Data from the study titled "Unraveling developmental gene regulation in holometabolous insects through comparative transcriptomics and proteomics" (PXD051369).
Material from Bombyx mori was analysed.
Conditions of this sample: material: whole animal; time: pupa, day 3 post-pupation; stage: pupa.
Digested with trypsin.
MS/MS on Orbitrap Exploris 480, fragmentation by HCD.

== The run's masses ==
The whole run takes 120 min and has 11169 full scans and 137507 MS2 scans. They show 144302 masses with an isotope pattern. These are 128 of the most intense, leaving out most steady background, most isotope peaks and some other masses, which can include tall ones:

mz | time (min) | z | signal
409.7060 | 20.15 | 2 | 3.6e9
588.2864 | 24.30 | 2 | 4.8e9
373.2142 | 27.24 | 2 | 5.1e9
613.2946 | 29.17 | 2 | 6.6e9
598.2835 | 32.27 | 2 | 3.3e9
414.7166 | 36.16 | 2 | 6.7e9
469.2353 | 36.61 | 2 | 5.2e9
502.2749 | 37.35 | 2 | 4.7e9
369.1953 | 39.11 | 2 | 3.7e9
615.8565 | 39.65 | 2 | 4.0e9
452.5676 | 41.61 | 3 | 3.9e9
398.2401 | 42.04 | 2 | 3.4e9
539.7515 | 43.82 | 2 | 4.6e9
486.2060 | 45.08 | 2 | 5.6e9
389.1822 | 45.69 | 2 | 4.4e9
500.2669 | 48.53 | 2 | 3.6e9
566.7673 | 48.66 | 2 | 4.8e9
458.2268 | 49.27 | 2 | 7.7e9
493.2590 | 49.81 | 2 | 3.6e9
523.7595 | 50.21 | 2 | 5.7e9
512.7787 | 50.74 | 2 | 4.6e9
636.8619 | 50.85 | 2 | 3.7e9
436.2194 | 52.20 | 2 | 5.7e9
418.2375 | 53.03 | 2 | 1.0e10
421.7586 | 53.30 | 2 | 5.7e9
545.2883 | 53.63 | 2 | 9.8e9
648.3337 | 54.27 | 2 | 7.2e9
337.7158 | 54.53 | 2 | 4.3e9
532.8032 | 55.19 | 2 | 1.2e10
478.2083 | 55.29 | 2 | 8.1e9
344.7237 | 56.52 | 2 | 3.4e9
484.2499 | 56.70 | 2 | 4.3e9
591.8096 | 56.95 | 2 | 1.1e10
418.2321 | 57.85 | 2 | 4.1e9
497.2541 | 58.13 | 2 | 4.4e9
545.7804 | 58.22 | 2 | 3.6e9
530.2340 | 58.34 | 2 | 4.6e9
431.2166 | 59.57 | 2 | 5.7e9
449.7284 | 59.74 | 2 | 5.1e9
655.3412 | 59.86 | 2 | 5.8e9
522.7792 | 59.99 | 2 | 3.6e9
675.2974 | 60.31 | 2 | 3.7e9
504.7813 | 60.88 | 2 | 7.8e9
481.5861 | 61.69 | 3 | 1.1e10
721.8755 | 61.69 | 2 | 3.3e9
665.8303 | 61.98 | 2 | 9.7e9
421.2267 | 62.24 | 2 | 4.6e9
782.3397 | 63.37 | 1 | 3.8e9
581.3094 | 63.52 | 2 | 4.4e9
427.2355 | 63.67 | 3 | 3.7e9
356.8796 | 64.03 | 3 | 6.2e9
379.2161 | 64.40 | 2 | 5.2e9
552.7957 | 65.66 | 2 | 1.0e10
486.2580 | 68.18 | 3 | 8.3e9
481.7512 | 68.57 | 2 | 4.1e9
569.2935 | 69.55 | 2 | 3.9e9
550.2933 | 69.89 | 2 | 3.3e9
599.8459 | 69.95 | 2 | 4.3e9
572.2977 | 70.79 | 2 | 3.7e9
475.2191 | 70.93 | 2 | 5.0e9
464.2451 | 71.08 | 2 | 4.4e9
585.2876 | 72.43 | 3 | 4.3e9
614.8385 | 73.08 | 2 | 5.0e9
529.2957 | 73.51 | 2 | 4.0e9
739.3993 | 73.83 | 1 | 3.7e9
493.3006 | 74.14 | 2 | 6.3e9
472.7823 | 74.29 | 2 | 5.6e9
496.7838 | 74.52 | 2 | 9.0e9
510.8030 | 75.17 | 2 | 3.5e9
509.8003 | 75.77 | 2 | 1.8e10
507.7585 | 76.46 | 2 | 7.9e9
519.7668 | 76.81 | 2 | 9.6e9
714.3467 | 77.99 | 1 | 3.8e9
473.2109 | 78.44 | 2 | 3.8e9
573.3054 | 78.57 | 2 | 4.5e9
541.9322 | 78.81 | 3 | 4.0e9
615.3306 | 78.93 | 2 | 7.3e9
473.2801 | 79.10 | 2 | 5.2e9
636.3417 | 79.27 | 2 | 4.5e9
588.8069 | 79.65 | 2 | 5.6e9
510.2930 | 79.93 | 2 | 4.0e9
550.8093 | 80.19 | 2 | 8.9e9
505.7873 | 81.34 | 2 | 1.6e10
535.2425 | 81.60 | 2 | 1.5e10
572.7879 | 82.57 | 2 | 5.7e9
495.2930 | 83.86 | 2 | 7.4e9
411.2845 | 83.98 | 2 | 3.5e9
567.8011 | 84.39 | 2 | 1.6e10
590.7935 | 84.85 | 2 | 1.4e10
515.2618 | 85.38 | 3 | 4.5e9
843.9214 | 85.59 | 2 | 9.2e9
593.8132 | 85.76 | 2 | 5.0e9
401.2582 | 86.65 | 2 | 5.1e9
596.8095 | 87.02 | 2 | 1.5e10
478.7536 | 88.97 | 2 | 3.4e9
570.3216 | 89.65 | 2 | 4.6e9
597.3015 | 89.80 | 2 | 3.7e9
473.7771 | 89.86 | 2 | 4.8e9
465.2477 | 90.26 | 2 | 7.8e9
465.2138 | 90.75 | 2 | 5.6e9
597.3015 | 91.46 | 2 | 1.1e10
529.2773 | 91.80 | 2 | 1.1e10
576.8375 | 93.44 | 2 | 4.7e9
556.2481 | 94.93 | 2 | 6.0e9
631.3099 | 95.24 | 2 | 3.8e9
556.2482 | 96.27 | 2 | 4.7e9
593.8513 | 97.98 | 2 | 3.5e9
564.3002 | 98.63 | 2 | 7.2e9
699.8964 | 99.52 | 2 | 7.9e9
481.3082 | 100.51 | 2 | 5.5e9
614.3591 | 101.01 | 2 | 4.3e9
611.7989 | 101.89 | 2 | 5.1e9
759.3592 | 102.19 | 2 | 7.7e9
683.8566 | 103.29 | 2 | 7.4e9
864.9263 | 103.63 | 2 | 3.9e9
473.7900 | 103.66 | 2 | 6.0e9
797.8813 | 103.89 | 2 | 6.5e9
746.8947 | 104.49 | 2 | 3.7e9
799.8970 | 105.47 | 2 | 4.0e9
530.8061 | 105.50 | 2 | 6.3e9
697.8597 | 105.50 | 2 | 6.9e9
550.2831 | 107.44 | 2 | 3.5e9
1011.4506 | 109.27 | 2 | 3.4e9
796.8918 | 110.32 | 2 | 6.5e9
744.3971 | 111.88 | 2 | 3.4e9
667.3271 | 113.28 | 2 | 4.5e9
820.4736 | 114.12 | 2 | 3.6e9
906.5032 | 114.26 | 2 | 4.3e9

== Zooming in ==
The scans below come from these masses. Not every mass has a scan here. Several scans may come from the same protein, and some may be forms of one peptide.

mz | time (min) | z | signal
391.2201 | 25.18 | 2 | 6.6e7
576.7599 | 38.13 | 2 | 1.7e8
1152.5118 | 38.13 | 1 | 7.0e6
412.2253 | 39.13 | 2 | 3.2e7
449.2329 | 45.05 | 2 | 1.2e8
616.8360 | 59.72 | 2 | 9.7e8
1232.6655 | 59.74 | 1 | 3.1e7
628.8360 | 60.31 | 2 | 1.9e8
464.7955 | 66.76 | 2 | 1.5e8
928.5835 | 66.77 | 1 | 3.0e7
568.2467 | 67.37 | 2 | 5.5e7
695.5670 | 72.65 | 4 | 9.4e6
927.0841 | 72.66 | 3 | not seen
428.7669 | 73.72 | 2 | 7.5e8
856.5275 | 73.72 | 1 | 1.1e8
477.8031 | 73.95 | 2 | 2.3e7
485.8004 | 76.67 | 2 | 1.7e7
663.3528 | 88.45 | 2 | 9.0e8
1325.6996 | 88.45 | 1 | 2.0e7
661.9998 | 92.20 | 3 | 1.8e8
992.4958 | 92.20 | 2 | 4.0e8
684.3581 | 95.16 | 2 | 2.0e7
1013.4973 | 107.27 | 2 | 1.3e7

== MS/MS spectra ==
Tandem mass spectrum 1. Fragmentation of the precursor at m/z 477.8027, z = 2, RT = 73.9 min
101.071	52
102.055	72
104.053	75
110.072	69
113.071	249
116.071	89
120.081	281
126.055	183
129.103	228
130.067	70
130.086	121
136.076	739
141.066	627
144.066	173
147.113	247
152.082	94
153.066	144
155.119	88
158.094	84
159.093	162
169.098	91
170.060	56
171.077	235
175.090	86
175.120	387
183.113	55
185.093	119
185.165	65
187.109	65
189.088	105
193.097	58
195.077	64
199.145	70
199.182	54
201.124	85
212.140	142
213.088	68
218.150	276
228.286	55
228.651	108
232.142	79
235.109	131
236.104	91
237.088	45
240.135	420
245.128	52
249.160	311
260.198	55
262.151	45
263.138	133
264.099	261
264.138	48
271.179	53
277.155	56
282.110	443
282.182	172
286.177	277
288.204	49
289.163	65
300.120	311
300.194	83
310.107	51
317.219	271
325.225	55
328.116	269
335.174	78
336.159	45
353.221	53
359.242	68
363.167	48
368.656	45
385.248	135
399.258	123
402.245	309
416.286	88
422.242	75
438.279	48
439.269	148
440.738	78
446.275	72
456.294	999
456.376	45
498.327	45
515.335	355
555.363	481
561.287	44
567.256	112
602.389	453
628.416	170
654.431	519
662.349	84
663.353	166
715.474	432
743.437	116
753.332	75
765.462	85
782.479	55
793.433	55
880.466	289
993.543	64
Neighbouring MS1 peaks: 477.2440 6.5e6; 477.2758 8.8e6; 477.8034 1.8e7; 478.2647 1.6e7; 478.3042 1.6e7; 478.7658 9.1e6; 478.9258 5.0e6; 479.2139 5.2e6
Fragment ions: 147.113 = y1 | 218.150 = y2 | 317.219 = y3 | 416.286 = y4 | 602.389 = y6 | 715.474 = y7 | 141.066 = b2 | 240.135 = b3 | 353.221 = b4 | 129.103 = y1-H2O | 130.086 = y1-NH3 | 201.124 = y2-NH3 | 300.194 = y3-NH3 | 399.258 = y4-NH3 | 498.327 = y5-NH3 | 422.242 = b5-H2O | 113.071 = a2 | 212.140 = a3 | 325.225 = a4 | 286.177 = internal-SVV | 385.248 = internal-SVVV
Suggested sequence: [Delta:H(2)C(2)]-GGVISVVVAK
Confidence in the match: 85%
Source protein: Poxin (H9JU86)

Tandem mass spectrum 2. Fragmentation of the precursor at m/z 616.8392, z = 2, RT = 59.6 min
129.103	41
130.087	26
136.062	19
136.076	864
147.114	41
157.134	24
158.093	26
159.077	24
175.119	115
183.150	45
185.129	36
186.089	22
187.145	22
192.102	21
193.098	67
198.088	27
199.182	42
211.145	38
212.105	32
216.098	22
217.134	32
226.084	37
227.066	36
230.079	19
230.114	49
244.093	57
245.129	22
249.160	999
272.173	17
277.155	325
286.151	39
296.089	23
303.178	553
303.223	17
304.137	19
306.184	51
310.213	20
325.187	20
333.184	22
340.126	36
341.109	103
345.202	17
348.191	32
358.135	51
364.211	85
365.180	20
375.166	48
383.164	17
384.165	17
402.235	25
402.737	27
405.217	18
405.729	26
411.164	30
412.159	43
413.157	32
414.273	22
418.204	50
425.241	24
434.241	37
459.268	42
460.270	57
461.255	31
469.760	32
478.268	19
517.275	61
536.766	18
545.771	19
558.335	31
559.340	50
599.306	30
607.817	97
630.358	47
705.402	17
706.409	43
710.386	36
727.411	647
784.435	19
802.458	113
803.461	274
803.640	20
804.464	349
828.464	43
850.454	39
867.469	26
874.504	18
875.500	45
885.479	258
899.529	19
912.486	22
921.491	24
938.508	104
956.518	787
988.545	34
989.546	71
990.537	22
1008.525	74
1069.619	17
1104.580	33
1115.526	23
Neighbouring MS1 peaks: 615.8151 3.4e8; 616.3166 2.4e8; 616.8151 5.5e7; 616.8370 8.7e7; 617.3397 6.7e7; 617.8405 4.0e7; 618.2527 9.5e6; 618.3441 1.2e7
Fragment ions: 175.119 = y1 | 303.178 = y2 | 418.204 = y3 | 517.275 = y4 | 630.358 = y5 | 727.411 = y6 | 364.211 = y6++ | 828.464 = y7 | 885.479 = y8 | 956.518 = y9 | 277.155 = b2 | 348.191 = b3 | 405.217 = b4 | 158.093 = y1-NH3 | 286.151 = y2-NH3 | 710.386 = y6-NH3 | 405.729 = y7-H2O++ | 867.469 = y8-H2O | 434.241 = y8-H2O++ | 938.508 = y9-H2O | 469.760 = y9-H2O++ | 912.486 = b9-H2O | 249.160 = a2 | 157.134 = internal-IA-CO | 159.077 = internal-GT | 183.150 = internal-PI-CO | 185.129 = internal-IA | 211.145 = internal-PI | 212.105 = internal-AGT-H2O | 230.114 = internal-AGT | 310.213 = internal-PIV | 425.241 = internal-PIVD | 136.076 = imm(Y)
Suggested sequence: YIAGTPIVDQR
Confidence in the match: 99%
Source protein: Poxin (H9JU86)
Likely co-fragmented peptide: QDNAPFVANVR (2+, m/z 615.82): 244.093 = b2 | 358.135 = b3 | 459.268 = y4 | 558.335 = y5 | 705.402 = y6 | 802.458 = y7

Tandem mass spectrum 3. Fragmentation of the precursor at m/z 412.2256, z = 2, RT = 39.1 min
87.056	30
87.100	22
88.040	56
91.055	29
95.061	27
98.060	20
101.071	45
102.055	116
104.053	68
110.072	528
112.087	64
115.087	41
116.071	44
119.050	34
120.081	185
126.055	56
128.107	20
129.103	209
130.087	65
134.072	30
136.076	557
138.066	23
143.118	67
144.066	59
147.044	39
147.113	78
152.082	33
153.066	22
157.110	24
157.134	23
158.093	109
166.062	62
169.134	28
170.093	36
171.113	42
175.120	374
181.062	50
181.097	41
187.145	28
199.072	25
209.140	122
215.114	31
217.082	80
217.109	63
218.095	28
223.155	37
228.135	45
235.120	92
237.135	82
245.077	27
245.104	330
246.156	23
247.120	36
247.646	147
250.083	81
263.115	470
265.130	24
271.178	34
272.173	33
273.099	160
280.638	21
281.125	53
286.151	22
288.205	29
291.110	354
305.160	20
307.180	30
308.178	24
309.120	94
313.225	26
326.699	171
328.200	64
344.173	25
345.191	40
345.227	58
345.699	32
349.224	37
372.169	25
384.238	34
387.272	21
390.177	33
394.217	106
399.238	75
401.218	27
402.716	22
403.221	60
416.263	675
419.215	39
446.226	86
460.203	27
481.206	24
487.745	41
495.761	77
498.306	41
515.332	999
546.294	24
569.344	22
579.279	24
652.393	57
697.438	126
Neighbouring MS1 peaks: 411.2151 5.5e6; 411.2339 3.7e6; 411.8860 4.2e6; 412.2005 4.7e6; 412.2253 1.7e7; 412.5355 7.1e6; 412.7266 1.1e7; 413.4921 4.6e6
Fragment ions: 175.120 = y1 | 288.205 = y2 | 345.227 = y3 | 416.263 = y4 | 515.332 = y5 | 652.393 = y6 | 326.699 = y6++ | 309.120 = b2 | 157.110 = y1-H2O | 158.093 = y1-NH3 | 271.178 = y2-NH3 | 328.200 = y3-NH3 | 399.238 = y4-NH3 | 498.306 = y5-NH3 | 291.110 = b2-H2O | 390.177 = b3-H2O | 144.066 = a1 | 281.125 = a2 | 403.221 = precursor-H2O++ | 143.118 = internal-VA-CO | 171.113 = internal-VA | 209.140 = internal-HV-CO | 228.135 = internal-VAG | 237.135 = internal-HV | 102.055 = imm(E) | 110.072 = imm(H) | 112.087 = imm(R-NH3)
Suggested sequence: [Acetyl]-EHVAGLR
Confidence in the match: 90%
Source protein: Poxin (H9JU86)

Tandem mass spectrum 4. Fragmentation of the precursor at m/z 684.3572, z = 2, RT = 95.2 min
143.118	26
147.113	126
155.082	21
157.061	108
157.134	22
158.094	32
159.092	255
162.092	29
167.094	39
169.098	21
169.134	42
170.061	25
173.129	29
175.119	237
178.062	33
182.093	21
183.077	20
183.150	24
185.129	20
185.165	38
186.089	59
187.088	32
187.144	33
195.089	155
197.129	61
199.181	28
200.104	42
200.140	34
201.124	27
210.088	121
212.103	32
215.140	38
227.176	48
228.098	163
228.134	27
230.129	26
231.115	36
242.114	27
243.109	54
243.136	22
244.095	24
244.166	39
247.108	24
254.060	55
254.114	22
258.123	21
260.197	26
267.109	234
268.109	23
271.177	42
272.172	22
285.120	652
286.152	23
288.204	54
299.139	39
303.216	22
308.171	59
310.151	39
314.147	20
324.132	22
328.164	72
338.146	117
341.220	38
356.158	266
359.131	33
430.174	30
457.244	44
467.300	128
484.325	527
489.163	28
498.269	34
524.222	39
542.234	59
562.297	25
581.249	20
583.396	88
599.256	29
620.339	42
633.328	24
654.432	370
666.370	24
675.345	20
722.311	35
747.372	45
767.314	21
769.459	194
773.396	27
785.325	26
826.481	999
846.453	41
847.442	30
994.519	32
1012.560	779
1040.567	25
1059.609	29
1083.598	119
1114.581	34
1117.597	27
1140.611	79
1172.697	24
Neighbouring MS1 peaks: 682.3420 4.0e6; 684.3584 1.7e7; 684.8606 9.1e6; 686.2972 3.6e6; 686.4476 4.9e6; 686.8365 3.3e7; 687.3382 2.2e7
Fragment ions: 175.119 = y1 | 288.204 = y2 | 484.325 = y4 | 583.396 = y5 | 654.432 = y6 | 769.459 = y7 | 826.481 = y8 | 1012.560 = y9 | 1083.598 = y10 | 1140.611 = y11 | 157.061 = b2 | 228.098 = b3 | 285.120 = b4 | 356.158 = b5 | 542.234 = b6 | 599.256 = b7 | 785.325 = b9 | 158.094 = y1-NH3 | 271.177 = y2-NH3 | 467.300 = y4-NH3 | 498.269 = y9-NH3++ | 562.297 = y11-NH3++ | 210.088 = b3-H2O | 267.109 = b4-H2O | 338.146 = b5-H2O | 524.222 = b6-H2O | 581.249 = b7-H2O | 767.314 = b9-H2O | 200.104 = a3 | 328.164 = a5 | 169.134 = internal-VP-CO | 186.089 = internal-GAG | 197.129 = internal-VP | 230.129 = internal-AW-CO | 244.095 = internal-GDA | 258.123 = internal-AW | 430.174 = internal-AWGD | 159.092 = imm(W)
Suggested sequence: [Acetyl]-GGAGAWGDAVPVLR
Confidence in the match: 75%
Source protein: Poxin (H9JU86), if the peptide is right

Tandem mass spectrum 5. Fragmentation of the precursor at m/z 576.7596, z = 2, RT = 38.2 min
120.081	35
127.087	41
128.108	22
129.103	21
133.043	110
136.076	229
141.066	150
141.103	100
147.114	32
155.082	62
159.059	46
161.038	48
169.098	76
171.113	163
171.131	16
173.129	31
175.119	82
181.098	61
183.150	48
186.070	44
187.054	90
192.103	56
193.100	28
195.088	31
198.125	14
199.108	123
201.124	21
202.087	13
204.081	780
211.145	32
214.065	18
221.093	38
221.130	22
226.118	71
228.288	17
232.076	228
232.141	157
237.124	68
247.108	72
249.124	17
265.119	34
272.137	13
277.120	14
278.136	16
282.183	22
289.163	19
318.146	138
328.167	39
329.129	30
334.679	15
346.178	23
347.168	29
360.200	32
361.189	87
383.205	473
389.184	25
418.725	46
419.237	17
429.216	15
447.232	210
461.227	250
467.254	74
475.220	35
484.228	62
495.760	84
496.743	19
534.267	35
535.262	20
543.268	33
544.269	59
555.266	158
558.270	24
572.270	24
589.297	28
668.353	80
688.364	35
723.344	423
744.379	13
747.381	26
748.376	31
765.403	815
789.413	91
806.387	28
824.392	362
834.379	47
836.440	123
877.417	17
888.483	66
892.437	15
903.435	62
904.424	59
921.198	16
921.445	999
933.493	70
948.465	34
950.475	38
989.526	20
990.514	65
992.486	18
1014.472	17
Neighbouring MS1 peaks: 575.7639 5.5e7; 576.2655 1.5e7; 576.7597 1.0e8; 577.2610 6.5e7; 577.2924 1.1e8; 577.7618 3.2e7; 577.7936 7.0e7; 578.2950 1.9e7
Fragment ions: 175.119 = y1 | 289.163 = y2 | 360.200 = y3 | 447.232 = y4 | 723.344 = y6 | 824.392 = y7 | 921.445 = y8 | 461.227 = y8++ | 992.486 = y9 | 496.743 = y9++ | 232.076 = b2 | 329.129 = b3 | 272.137 = y2-NH3 | 558.270 = y5-H2O | 806.387 = y7-H2O | 903.435 = y8-H2O | 904.424 = y8-NH3 | 214.065 = b2-H2O | 133.043 = a1 | 204.081 = a2 | 141.103 = internal-AP-CO | 169.098 = internal-AP | 171.113 = internal-PT-CO | 181.098 = internal-PT-H2O | 199.108 = internal-PT | 221.130 = internal-TF-CO | 249.124 = internal-TF | 277.120 = internal-FE | 328.167 = internal-PTF-H2O | 346.178 = internal-PTF | 475.220 = internal-PTFE | 120.081 = imm(F)
Suggested sequence: C[Carbamidomethyl]APTFESANR
Confidence in the match: 99%
Source protein: Poxin (H9JU86)
Likely co-fragmented peptide: YGPAPLAHDGR (2+, m/z 577.29): 221.093 = b2 | 232.141 = y2 | 318.146 = b3 | 347.168 = y3 | 389.184 = b4 | 484.228 = y4 | 555.266 = y5 | 668.353 = y6 | 765.403 = y7 | 836.440 = y8 | 933.493 = y9 | 990.514 = y10

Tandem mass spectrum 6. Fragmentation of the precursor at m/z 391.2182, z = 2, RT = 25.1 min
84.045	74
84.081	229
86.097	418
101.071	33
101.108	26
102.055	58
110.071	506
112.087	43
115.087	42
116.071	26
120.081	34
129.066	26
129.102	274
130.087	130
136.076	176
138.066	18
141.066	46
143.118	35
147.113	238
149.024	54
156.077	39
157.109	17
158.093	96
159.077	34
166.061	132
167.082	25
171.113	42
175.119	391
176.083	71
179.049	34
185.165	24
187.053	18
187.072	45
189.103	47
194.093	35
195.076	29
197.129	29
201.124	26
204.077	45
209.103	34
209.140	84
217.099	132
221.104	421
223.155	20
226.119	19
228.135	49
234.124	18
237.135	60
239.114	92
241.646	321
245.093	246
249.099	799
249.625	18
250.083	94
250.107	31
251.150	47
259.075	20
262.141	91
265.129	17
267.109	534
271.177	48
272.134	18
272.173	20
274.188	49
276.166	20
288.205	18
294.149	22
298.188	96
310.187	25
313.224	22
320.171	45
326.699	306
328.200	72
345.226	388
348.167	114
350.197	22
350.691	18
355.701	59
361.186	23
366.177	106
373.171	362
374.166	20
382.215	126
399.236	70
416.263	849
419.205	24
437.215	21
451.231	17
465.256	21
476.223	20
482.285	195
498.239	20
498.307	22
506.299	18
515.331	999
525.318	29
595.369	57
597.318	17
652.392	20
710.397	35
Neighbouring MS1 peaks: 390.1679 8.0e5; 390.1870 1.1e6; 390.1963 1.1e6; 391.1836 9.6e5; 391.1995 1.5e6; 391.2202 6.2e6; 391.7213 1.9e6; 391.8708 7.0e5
Relative to scan 3, this peptide measures about 42.01 Da lighter. Recurring here: that scan's y1, y2, y3, y4, y5, y6 and y6++. Moved by the same mass: scan 3's b2 to 267.109.
Fragment ions: 175.119 = y1 | 288.205 = y2 | 345.226 = y3 | 416.263 = y4 | 515.331 = y5 | 652.392 = y6 | 326.699 = y6++ | 267.109 = b2 | 366.177 = b3 | 437.215 = b4 | 157.109 = y1-H2O | 158.093 = y1-NH3 | 271.177 = y2-NH3 | 328.200 = y3-NH3 | 399.236 = y4-NH3 | 498.307 = y5-NH3 | 249.099 = b2-H2O | 348.167 = b3-H2O | 419.205 = b4-H2O | 476.223 = b5-H2O | 102.055 = a1 | 239.114 = a2 | 382.215 = precursor-H2O++ | 101.071 = internal-AG-CO | 129.066 = internal-AG | 143.118 = internal-VA-CO | 171.113 = internal-VA | 209.140 = internal-HV-CO | 228.135 = internal-VAG | 237.135 = internal-HV | 84.045 = imm(E-H2O) | 86.097 = imm(L/I) | 110.071 = imm(H) | 112.087 = imm(R-NH3)
Suggested sequence: EHVAGLR
Confidence in the match: 98%
Source protein: Poxin (H9JU86)

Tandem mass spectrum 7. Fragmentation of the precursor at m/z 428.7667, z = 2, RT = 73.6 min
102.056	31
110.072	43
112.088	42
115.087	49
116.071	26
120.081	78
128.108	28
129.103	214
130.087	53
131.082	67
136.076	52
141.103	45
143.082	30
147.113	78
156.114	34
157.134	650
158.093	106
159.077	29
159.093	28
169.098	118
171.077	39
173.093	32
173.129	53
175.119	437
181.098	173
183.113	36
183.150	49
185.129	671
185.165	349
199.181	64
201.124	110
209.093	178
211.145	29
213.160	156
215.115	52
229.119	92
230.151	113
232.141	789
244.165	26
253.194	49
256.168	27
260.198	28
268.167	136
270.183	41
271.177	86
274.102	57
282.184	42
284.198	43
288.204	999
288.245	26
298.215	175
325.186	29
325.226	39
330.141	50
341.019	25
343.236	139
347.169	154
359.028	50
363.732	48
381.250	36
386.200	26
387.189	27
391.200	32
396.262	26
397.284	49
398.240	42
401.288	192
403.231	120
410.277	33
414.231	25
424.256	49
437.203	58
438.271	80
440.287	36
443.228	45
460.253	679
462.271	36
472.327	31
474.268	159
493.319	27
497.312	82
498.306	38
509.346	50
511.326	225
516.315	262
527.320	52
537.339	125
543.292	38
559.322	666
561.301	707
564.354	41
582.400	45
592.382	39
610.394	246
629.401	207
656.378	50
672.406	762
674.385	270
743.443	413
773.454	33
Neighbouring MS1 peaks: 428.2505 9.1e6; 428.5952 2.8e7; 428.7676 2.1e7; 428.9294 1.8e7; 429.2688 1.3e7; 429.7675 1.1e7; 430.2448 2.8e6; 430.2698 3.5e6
Fragment ions: 175.119 = y1 | 232.141 = y2 | 347.169 = y3 | 460.253 = y4 | 559.322 = y5 | 672.406 = y6 | 743.443 = y7 | 185.129 = b2 | 298.215 = b3 | 397.284 = b4 | 158.093 = y1-NH3 | 215.115 = y2-NH3 | 330.141 = y3-NH3 | 443.228 = y4-NH3 | 157.134 = a2 | 185.165 = internal-LV-CO | 201.124 = internal-LD-CO | 213.160 = internal-LV | 229.119 = internal-LD | 284.198 = internal-ALV | 112.088 = imm(R-NH3)
Suggested sequence: LALVLDGR
Confidence in the match: 99%
Source protein: Poxin (H9JU86)
Likely co-fragmented peptide: TKIPAVLSADLR (3+, m/z 428.60): 230.151 = b2 | 288.204 = y2 | 343.236 = b3 | 403.231 = y3 | 440.287 = b4 | 474.268 = y4 | 511.326 = b5 | 561.301 = y5 | 610.394 = b6 | 674.385 = y6 | 773.454 = y7

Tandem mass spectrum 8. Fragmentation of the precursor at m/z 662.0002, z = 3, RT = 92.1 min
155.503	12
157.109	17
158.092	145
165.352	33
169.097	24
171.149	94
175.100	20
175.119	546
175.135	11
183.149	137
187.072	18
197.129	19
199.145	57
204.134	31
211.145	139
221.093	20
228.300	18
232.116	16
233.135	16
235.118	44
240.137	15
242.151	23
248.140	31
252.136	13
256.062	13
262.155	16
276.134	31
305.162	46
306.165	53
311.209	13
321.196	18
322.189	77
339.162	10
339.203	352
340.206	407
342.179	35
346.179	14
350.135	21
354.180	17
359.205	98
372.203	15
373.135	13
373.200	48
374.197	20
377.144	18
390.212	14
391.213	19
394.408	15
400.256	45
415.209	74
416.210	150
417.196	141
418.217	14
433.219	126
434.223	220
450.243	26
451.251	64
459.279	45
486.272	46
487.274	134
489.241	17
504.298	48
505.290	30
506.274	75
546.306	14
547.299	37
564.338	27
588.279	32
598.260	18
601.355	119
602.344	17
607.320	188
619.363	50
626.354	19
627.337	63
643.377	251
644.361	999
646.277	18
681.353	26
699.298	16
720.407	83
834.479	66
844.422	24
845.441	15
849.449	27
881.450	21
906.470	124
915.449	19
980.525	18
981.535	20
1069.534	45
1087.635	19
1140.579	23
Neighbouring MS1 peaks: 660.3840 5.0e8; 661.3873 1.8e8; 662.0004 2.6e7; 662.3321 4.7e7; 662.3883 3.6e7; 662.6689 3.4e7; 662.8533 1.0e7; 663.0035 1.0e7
Fragment ions: 175.119 = y1 | 262.155 = y2 | 359.205 = y3 | 506.274 = y4 | 607.320 = y5 | 720.407 = y6 | 849.449 = y7 | 906.470 = y8 | 1069.534 = y9 | 1140.579 = y10 | 199.145 = b2 | 681.353 = b8 | 844.422 = b9 | 157.109 = y1-H2O | 158.092 = y1-NH3 | 342.179 = y3-NH3 | 171.149 = a2 | 240.137 = internal-PAA | 346.179 = internal-TFP | 350.135 = internal-YGE | 354.180 = internal-PAAGG
Suggested sequence: VVEPAAGGYAYGELTFPSR
Confidence in the match: 99%
Source protein: Poxin (H9JU86)

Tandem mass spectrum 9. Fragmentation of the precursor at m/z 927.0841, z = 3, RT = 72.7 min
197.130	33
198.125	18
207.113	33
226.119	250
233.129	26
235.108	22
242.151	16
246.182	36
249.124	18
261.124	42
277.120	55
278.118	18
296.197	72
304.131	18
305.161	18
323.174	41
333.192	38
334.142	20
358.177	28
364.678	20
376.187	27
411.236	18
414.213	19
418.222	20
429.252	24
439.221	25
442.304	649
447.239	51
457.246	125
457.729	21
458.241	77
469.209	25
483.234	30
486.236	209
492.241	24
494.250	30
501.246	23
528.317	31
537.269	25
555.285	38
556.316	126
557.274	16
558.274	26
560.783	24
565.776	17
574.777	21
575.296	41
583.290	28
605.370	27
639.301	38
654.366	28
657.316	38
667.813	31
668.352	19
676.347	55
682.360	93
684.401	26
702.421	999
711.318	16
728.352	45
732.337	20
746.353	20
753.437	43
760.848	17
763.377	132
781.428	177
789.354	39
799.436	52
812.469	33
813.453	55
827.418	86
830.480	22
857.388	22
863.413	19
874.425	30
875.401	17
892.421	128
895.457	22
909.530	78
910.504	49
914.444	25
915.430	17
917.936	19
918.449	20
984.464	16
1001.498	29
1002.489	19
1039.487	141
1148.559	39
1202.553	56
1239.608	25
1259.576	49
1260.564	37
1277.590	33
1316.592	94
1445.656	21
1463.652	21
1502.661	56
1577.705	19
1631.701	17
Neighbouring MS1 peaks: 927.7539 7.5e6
Fragment ions: 333.192 = y2 | 447.239 = y3 | 575.296 = y4 | 676.347 = y5 | 763.377 = y6 | 892.421 = y7 | 1039.487 = y8 | 1202.553 = y9 | 1259.576 = y10 | 1316.592 = y11 | 1445.656 = y12 | 1502.661 = y13 | 1631.701 = y14 | 494.250 = b4 | 657.316 = b5 | 728.352 = b6 | 364.678 = b6++ | 827.418 = b7 | 414.213 = b7++ | 914.444 = b8 | 457.729 = b8++ | 1001.498 = b9 | 501.246 = b9++ | 1148.559 = b10 | 574.777 = b10++ | 1277.590 = b11 | 639.301 = b11++ | 667.813 = b12++ | 1463.652 = b13 | 732.337 = b13++ | 760.848 = b14++ | 1577.705 = b15 | 789.354 = b15++ | 558.274 = y4-NH3 | 746.353 = y6-NH3 | 875.401 = y7-NH3 | 226.119 = b2-NH3 | 711.318 = b6-NH3 | 984.464 = b9-NH3 | 492.241 = b9-H2O++ | 565.776 = b10-H2O++ | 1260.564 = b11-NH3 | 334.142 = internal-FEG
Suggested sequence: KNNHYAVSSFEGEGGYFESTQNWK
Confidence in the match: 99%
Source protein: Poxin (H9JU86)

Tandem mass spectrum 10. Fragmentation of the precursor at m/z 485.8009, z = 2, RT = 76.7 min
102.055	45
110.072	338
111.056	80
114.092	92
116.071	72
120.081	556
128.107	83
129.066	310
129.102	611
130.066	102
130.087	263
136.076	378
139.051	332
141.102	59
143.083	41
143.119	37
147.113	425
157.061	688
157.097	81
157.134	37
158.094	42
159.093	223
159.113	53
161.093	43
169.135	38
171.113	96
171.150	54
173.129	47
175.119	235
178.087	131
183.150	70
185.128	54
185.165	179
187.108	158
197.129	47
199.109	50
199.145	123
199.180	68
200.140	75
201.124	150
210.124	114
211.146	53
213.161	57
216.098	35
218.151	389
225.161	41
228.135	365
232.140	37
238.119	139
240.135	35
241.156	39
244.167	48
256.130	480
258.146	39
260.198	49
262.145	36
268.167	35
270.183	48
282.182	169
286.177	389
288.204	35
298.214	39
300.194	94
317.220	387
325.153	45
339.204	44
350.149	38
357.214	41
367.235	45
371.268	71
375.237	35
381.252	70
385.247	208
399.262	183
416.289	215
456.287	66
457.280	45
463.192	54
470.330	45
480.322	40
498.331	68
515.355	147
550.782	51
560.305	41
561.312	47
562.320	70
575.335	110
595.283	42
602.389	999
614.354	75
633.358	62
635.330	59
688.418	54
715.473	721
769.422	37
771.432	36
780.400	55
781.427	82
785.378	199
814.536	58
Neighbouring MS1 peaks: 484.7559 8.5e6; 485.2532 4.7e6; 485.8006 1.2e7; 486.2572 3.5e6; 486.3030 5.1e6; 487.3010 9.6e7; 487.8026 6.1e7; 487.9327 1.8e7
Relative to scan 1, this peptide measures about 16.00 Da heavier. Recurring here: that scan's y1, y2, y3, y4, y6 and y7. Moved by the same mass: that scan's b2 to 157.061, b3 to 256.130.
Fragment ions: 147.113 = y1 | 218.151 = y2 | 317.220 = y3 | 416.289 = y4 | 515.355 = y5 | 602.389 = y6 | 715.473 = y7 | 814.536 = y8 | 157.061 = b2 | 256.130 = b3 | 129.102 = y1-H2O | 130.087 = y1-NH3 | 200.140 = y2-H2O | 201.124 = y2-NH3 | 300.194 = y3-NH3 | 399.262 = y4-NH3 | 498.331 = y5-NH3 | 139.051 = b2-H2O | 238.119 = b3-H2O | 129.066 = a2 | 228.135 = a3 | 143.119 = internal-VA-CO | 157.097 = internal-GV | 159.113 = internal-SV-CO | 171.113 = internal-VA | 171.150 = internal-VV-CO | 185.165 = internal-VI-CO | 187.108 = internal-SV | 199.145 = internal-VV | 213.161 = internal-VI | 268.167 = internal-SVV-H2O | 270.183 = internal-GVI | 286.177 = internal-SVV | 298.214 = internal-VVV | 357.214 = internal-GVIS | 385.247 = internal-SVVV
Suggested sequence: [Acetyl]-GGVISVVVAK
Confidence in the match: 85%
Source protein: Poxin (H9JU86)

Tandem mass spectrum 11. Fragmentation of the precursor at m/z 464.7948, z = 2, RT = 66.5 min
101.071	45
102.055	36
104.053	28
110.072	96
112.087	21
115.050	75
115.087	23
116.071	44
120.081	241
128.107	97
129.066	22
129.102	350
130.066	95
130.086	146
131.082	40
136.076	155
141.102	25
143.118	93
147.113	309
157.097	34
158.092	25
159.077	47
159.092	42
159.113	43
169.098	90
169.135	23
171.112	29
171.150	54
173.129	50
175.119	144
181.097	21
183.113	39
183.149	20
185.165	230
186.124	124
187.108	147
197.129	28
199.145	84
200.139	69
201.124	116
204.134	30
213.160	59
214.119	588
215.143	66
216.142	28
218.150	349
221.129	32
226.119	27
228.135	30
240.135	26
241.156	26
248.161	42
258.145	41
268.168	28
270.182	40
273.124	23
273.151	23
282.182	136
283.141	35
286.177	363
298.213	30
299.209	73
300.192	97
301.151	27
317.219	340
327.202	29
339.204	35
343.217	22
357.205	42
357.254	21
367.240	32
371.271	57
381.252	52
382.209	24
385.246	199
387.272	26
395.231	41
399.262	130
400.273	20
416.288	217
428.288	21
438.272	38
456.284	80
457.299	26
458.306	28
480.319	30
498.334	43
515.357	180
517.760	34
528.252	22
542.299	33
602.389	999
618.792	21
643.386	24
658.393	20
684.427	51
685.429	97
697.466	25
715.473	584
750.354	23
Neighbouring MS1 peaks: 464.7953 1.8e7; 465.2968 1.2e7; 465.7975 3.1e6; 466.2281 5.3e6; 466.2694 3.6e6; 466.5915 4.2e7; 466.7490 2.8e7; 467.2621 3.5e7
Compared with scan 1, this peptide measures about 26.02 Da lighter. Recurring here: scan 1's y1, y2, y3, y4, y6 and y7. Moved by the same mass: that scan's b2 to 115.050, b3 to 214.119, b4 to 327.202.
Fragment ions: 147.113 = y1 | 218.150 = y2 | 317.219 = y3 | 416.288 = y4 | 515.357 = y5 | 602.389 = y6 | 715.473 = y7 | 115.050 = b2 | 214.119 = b3 | 327.202 = b4 | 129.102 = y1-H2O | 130.086 = y1-NH3 | 200.139 = y2-H2O | 201.124 = y2-NH3 | 299.209 = y3-H2O | 300.192 = y3-NH3 | 399.262 = y4-NH3 | 498.334 = y5-NH3 | 697.466 = y7-H2O | 186.124 = a3 | 456.284 = precursor-NH3++ | 143.118 = internal-VA-CO | 157.097 = internal-GV | 159.113 = internal-SV-CO | 169.098 = internal-SV-H2O | 171.112 = internal-VA | 171.150 = internal-VV-CO | 185.165 = internal-VI-CO | 187.108 = internal-SV | 199.145 = internal-VV | 213.160 = internal-VI | 268.168 = internal-SVV-H2O | 270.182 = internal-GVI | 286.177 = internal-SVV | 298.213 = internal-VVV | 385.246 = internal-SVVV
Suggested sequence: GGVISVVVAK
Confidence in the match: 99%
Source protein: Poxin (H9JU86)

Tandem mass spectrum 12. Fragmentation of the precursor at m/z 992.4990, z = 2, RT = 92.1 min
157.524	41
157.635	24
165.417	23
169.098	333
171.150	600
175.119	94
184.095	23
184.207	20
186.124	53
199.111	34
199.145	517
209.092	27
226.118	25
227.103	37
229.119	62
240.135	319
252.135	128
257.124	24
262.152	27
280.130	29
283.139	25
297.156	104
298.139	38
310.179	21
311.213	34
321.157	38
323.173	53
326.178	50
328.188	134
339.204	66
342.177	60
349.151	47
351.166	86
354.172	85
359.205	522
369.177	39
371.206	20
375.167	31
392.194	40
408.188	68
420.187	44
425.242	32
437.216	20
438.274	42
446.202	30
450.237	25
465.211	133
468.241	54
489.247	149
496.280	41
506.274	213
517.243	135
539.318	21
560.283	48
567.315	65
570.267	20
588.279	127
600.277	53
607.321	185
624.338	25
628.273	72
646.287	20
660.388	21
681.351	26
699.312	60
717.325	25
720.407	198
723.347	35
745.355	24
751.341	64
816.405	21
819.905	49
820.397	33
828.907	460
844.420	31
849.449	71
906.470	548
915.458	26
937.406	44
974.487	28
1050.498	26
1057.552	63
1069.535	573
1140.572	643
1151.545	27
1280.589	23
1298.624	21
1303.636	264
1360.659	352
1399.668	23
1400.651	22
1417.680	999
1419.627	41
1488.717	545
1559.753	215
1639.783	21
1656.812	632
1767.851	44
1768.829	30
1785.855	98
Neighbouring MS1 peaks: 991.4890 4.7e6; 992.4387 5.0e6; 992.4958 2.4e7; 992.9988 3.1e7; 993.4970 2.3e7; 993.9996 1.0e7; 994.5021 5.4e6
The same neutral mass as scan 8, in a different charge state and at about the same time. The peaks in common include that scan's y3, y4, y5, y6, y7, y8, y9 and y10.
Fragment ions: 175.119 = y1 | 262.152 = y2 | 359.205 = y3 | 506.274 = y4 | 607.321 = y5 | 720.407 = y6 | 849.449 = y7 | 906.470 = y8 | 1069.535 = y9 | 1140.572 = y10 | 1303.636 = y11 | 1360.659 = y12 | 1417.680 = y13 | 1488.717 = y14 | 1559.753 = y15 | 1656.812 = y16 | 828.907 = y16++ | 1785.855 = y17 | 199.145 = b2 | 328.188 = b3 | 425.242 = b4 | 496.280 = b5 | 567.315 = b6 | 624.338 = b7 | 844.420 = b9 | 915.458 = b10 | 342.177 = y3-NH3 | 489.247 = y4-NH3 | 1399.668 = y13-H2O | 1400.651 = y13-NH3 | 1639.783 = y16-NH3 | 819.905 = y16-H2O++ | 820.397 = y16-NH3++ | 1767.851 = y17-H2O | 1768.829 = y17-NH3 | 310.179 = b3-H2O | 171.150 = a2 | 539.318 = a6 | 169.098 = internal-PA | 209.092 = internal-EP-H2O | 227.103 = internal-EP | 229.119 = internal-VE | 240.135 = internal-PAA | 257.124 = internal-AAGG | 280.130 = internal-EPA-H2O | 297.156 = internal-PAAG | 298.139 = internal-EPA | 349.151 = internal-AGGY | 369.177 = internal-EPAA | 517.243 = internal-PAAGGY
Suggested sequence: VVEPAAGGYAYGELTFPSR
Confidence in the match: 99%
Source protein: Poxin (H9JU86)

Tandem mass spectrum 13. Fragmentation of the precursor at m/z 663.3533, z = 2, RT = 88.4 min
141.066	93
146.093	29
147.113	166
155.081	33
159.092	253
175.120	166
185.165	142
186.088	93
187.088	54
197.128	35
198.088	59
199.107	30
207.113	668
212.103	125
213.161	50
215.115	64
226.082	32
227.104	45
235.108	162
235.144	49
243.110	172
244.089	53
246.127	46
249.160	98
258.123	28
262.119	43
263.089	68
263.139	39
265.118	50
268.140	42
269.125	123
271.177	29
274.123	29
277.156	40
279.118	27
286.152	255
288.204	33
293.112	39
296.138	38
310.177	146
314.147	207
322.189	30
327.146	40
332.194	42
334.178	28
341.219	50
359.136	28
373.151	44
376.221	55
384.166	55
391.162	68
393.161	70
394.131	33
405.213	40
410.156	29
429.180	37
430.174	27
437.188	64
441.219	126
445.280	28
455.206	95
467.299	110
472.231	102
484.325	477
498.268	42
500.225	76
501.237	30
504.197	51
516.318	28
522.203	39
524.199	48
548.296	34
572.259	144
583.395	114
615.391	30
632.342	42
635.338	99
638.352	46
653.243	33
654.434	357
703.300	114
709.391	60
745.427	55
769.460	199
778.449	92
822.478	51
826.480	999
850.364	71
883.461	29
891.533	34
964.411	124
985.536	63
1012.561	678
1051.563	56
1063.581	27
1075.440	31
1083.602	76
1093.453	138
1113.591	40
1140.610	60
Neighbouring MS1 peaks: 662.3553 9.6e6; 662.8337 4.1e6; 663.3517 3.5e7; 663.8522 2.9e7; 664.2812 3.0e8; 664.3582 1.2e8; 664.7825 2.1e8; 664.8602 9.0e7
Fragment ions: 175.120 = y1 | 288.204 = y2 | 484.325 = y4 | 583.395 = y5 | 654.434 = y6 | 769.460 = y7 | 826.480 = y8 | 1012.561 = y9 | 1083.602 = y10 | 1140.610 = y11 | 186.088 = b3 | 243.110 = b4 | 314.147 = b5 | 500.225 = b6 | 271.177 = y2-NH3 | 467.299 = y4-NH3 | 498.268 = y9-NH3++ | 296.138 = b5-H2O | 215.115 = a4 | 286.152 = a5 | 472.231 = a6 | 185.165 = internal-VL-CO | 197.128 = internal-VP | 213.161 = internal-VL | 258.123 = internal-AW | 359.136 = internal-WGD | 430.174 = internal-AWGD | 159.092 = imm(W)
Suggested sequence: GGAGAWGDAVPVLR
Confidence in the match: 99%
Source protein: Poxin (H9JU86)
Likely co-fragmented peptide: AYENFMMMYK (2+, m/z 664.28): 147.113 = y1 | 235.108 = b2 | 310.177 = y2 | 441.219 = y3 | 572.259 = y4 | 703.300 = y5 | 850.364 = y6 | 964.411 = y7 | 1093.453 = y8

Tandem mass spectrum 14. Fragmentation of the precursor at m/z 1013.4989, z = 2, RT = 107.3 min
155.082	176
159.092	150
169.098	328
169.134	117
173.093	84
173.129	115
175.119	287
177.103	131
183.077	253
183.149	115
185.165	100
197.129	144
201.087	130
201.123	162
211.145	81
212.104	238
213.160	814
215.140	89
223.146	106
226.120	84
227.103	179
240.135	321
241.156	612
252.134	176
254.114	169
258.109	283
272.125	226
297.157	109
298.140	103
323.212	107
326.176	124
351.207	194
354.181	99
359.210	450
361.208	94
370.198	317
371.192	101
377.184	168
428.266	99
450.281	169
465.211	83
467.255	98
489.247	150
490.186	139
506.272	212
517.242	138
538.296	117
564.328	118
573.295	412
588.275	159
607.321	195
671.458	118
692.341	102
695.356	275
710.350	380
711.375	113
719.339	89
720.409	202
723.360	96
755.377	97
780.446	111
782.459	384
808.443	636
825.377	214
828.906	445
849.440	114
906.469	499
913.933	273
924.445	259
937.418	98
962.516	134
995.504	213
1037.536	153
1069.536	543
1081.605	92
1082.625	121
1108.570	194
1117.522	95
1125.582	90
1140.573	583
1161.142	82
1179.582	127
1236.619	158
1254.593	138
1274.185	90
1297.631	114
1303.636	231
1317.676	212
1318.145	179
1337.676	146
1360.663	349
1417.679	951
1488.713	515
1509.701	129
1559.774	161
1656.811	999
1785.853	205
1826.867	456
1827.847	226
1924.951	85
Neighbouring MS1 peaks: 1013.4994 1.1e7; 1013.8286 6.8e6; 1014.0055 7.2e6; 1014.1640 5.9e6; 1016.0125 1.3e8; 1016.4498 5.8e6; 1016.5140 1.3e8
Compared with scan 12, this peptide measures about 42.00 Da heavier. Shared peaks include scan 12's y11, y12, y13, y14, y15, y16, y16++ and y17.
Fragment ions: 175.119 = y1 | 359.210 = y3 | 506.272 = y4 | 607.321 = y5 | 720.409 = y6 | 849.440 = y7 | 906.469 = y8 | 1069.536 = y9 | 1140.573 = y10 | 1303.636 = y11 | 1360.663 = y12 | 1417.679 = y13 | 1488.713 = y14 | 1559.774 = y15 | 1656.811 = y16 | 828.906 = y16++ | 1785.853 = y17 | 241.156 = b2 | 370.198 = b3 | 467.255 = b4 | 538.296 = b5 | 723.360 = b8 | 489.247 = y4-NH3 | 223.146 = b2-H2O | 213.160 = a2 | 169.098 = internal-PA | 197.129 = internal-LT-H2O | 215.140 = internal-LT | 227.103 = internal-EP | 240.135 = internal-PAA | 297.157 = internal-PAAG | 298.140 = internal-EPA | 354.181 = internal-PAAGG | 517.242 = internal-PAAGGY
Suggested sequence: [Acetyl]-VVEPAAGGYAYGELTFPSR
Confidence in the match: 80%
Source protein: Poxin (H9JU86), if the peptide is right

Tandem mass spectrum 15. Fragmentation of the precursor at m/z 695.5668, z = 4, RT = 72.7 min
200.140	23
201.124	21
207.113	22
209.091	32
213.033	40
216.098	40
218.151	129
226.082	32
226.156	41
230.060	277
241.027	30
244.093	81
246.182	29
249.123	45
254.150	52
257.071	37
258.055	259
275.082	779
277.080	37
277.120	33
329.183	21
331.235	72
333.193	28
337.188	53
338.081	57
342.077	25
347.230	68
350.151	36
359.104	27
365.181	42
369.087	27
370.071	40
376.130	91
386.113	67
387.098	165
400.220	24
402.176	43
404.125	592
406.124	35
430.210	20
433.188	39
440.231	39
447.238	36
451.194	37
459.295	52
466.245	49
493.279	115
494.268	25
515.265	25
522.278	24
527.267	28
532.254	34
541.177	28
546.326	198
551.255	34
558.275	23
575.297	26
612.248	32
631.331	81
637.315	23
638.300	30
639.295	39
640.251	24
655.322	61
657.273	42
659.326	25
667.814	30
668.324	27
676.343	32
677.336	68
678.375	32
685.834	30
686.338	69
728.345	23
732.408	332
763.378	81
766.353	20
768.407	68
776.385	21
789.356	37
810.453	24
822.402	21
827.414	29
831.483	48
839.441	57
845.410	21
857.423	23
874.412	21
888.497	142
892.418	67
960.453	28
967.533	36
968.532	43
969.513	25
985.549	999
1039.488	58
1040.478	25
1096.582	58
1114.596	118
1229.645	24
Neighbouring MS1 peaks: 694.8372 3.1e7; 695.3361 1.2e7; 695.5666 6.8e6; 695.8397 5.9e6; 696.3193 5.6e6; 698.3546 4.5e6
Same neutral mass as scan 9, at another charge and at about the same time. Shared peaks include that scan's b15++, y2, y3, y4, y5, y6, y7 and y8.
Fragment ions: 333.193 = y2 | 447.238 = y3 | 575.297 = y4 | 676.343 = y5 | 763.378 = y6 | 892.418 = y7 | 1039.488 = y8 | 728.345 = b6 | 827.414 = b7 | 639.295 = b11++ | 667.814 = b12++ | 789.356 = b15++ | 430.210 = y3-NH3 | 558.275 = y4-NH3 | 659.326 = y5-NH3 | 874.412 = y7-H2O
Suggested sequence: KNNHYAVSSFEGEGGYFESTQNWK
Confidence in the match: 90%
Source protein: Poxin (H9JU86)
Likely co-fragmented peptide: C[Carbamidomethyl]NEPGVWSQLAK (2+, m/z 694.84): 218.151 = y2 | 275.082 = b2 | 331.235 = y3 | 404.125 = b3 | 459.295 = y4 | 546.326 = y5 | 657.273 = b6 | 732.408 = y6 | 888.497 = y8 | 985.549 = y9 | 1114.596 = y10

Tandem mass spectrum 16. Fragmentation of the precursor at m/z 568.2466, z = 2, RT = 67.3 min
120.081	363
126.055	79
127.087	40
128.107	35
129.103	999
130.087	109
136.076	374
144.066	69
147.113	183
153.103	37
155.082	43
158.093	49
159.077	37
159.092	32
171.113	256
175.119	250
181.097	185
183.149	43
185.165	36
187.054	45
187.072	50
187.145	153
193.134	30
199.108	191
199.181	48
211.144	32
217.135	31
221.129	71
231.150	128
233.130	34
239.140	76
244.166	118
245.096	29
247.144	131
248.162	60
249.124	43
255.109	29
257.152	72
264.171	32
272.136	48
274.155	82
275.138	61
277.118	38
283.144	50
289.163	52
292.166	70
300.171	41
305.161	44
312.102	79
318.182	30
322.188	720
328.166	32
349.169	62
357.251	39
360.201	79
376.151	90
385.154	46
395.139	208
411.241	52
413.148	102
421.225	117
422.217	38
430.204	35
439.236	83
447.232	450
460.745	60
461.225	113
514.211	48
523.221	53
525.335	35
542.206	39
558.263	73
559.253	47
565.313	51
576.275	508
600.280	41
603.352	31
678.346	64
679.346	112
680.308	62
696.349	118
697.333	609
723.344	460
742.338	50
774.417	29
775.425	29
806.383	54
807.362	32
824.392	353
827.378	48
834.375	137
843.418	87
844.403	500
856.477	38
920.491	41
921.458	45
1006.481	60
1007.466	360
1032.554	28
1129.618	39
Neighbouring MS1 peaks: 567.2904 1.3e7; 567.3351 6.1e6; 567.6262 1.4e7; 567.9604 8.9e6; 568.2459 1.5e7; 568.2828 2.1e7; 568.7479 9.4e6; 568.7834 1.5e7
Against scan 5, this peptide measures about 17.03 Da lighter. Shared peaks include scan 5's y1, y2, y3, y4, y6, y7 and y8++. Shifted by that mass: that scan's b3 to 312.102.
Fragment ions: 175.119 = y1 | 289.163 = y2 | 360.201 = y3 | 447.232 = y4 | 576.275 = y5 | 723.344 = y6 | 824.392 = y7 | 461.225 = y8++ | 312.102 = b3 | 413.148 = b4 | 158.093 = y1-NH3 | 272.136 = y2-NH3 | 430.204 = y4-NH3 | 558.263 = y5-H2O | 559.253 = y5-NH3 | 806.383 = y7-H2O | 807.362 = y7-NH3 | 395.139 = b4-H2O | 542.206 = b5-H2O | 187.054 = a2 | 385.154 = a4 | 120.081 = imm(F)
Suggested sequence: C[Pyro-carbamidomethyl]APTFESANR
Confidence in the match: 75%
Source protein: Poxin (H9JU86), if the peptide is right

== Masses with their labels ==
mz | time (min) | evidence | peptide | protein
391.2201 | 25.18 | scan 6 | EHVAGLR | Poxin (H9JU86)
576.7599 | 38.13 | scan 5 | C[Carbamidomethyl]APTFESANR | Poxin (H9JU86)
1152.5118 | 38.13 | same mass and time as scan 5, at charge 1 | C[Carbamidomethyl]APTFESANR | Poxin (H9JU86)
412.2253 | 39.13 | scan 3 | [Acetyl]-EHVAGLR | Poxin (H9JU86)
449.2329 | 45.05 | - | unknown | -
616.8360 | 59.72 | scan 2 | YIAGTPIVDQR | Poxin (H9JU86)
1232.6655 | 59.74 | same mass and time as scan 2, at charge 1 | YIAGTPIVDQR | Poxin (H9JU86)
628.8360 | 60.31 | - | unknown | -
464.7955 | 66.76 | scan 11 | GGVISVVVAK | Poxin (H9JU86)
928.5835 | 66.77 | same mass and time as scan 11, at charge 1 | GGVISVVVAK | Poxin (H9JU86)
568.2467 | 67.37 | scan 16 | C[Pyro-carbamidomethyl]APTFESANR (uncertain) | Poxin (H9JU86), if the peptide is right
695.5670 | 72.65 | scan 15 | KNNHYAVSSFEGEGGYFESTQNWK | Poxin (H9JU86)
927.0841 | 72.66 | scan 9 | KNNHYAVSSFEGEGGYFESTQNWK | Poxin (H9JU86)
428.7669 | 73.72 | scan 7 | LALVLDGR | Poxin (H9JU86)
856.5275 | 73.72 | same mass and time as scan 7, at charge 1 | LALVLDGR | Poxin (H9JU86)
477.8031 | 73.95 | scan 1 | [Delta:H(2)C(2)]-GGVISVVVAK | Poxin (H9JU86)
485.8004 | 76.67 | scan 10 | [Acetyl]-GGVISVVVAK | Poxin (H9JU86)
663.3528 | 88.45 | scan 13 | GGAGAWGDAVPVLR | Poxin (H9JU86)
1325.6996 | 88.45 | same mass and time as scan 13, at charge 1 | GGAGAWGDAVPVLR | Poxin (H9JU86)
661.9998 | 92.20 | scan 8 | VVEPAAGGYAYGELTFPSR | Poxin (H9JU86)
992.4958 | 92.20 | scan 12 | VVEPAAGGYAYGELTFPSR | Poxin (H9JU86)
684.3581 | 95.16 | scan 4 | [Acetyl]-GGAGAWGDAVPVLR (uncertain) | Poxin (H9JU86), if the peptide is right
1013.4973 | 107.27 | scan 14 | [Acetyl]-VVEPAAGGYAYGELTFPSR (uncertain) | Poxin (H9JU86), if the peptide is right

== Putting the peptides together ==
- Scans 1, 2, 3, 5, 6, 7, 8, 9, 10, 11, 12, 13 and 15: 8 peptides of Poxin (H9JU86). These scans cover residues 126-199, 204-224 and 231-238 of its 255 residues. Scans 4, 14 and 16 may belong here too.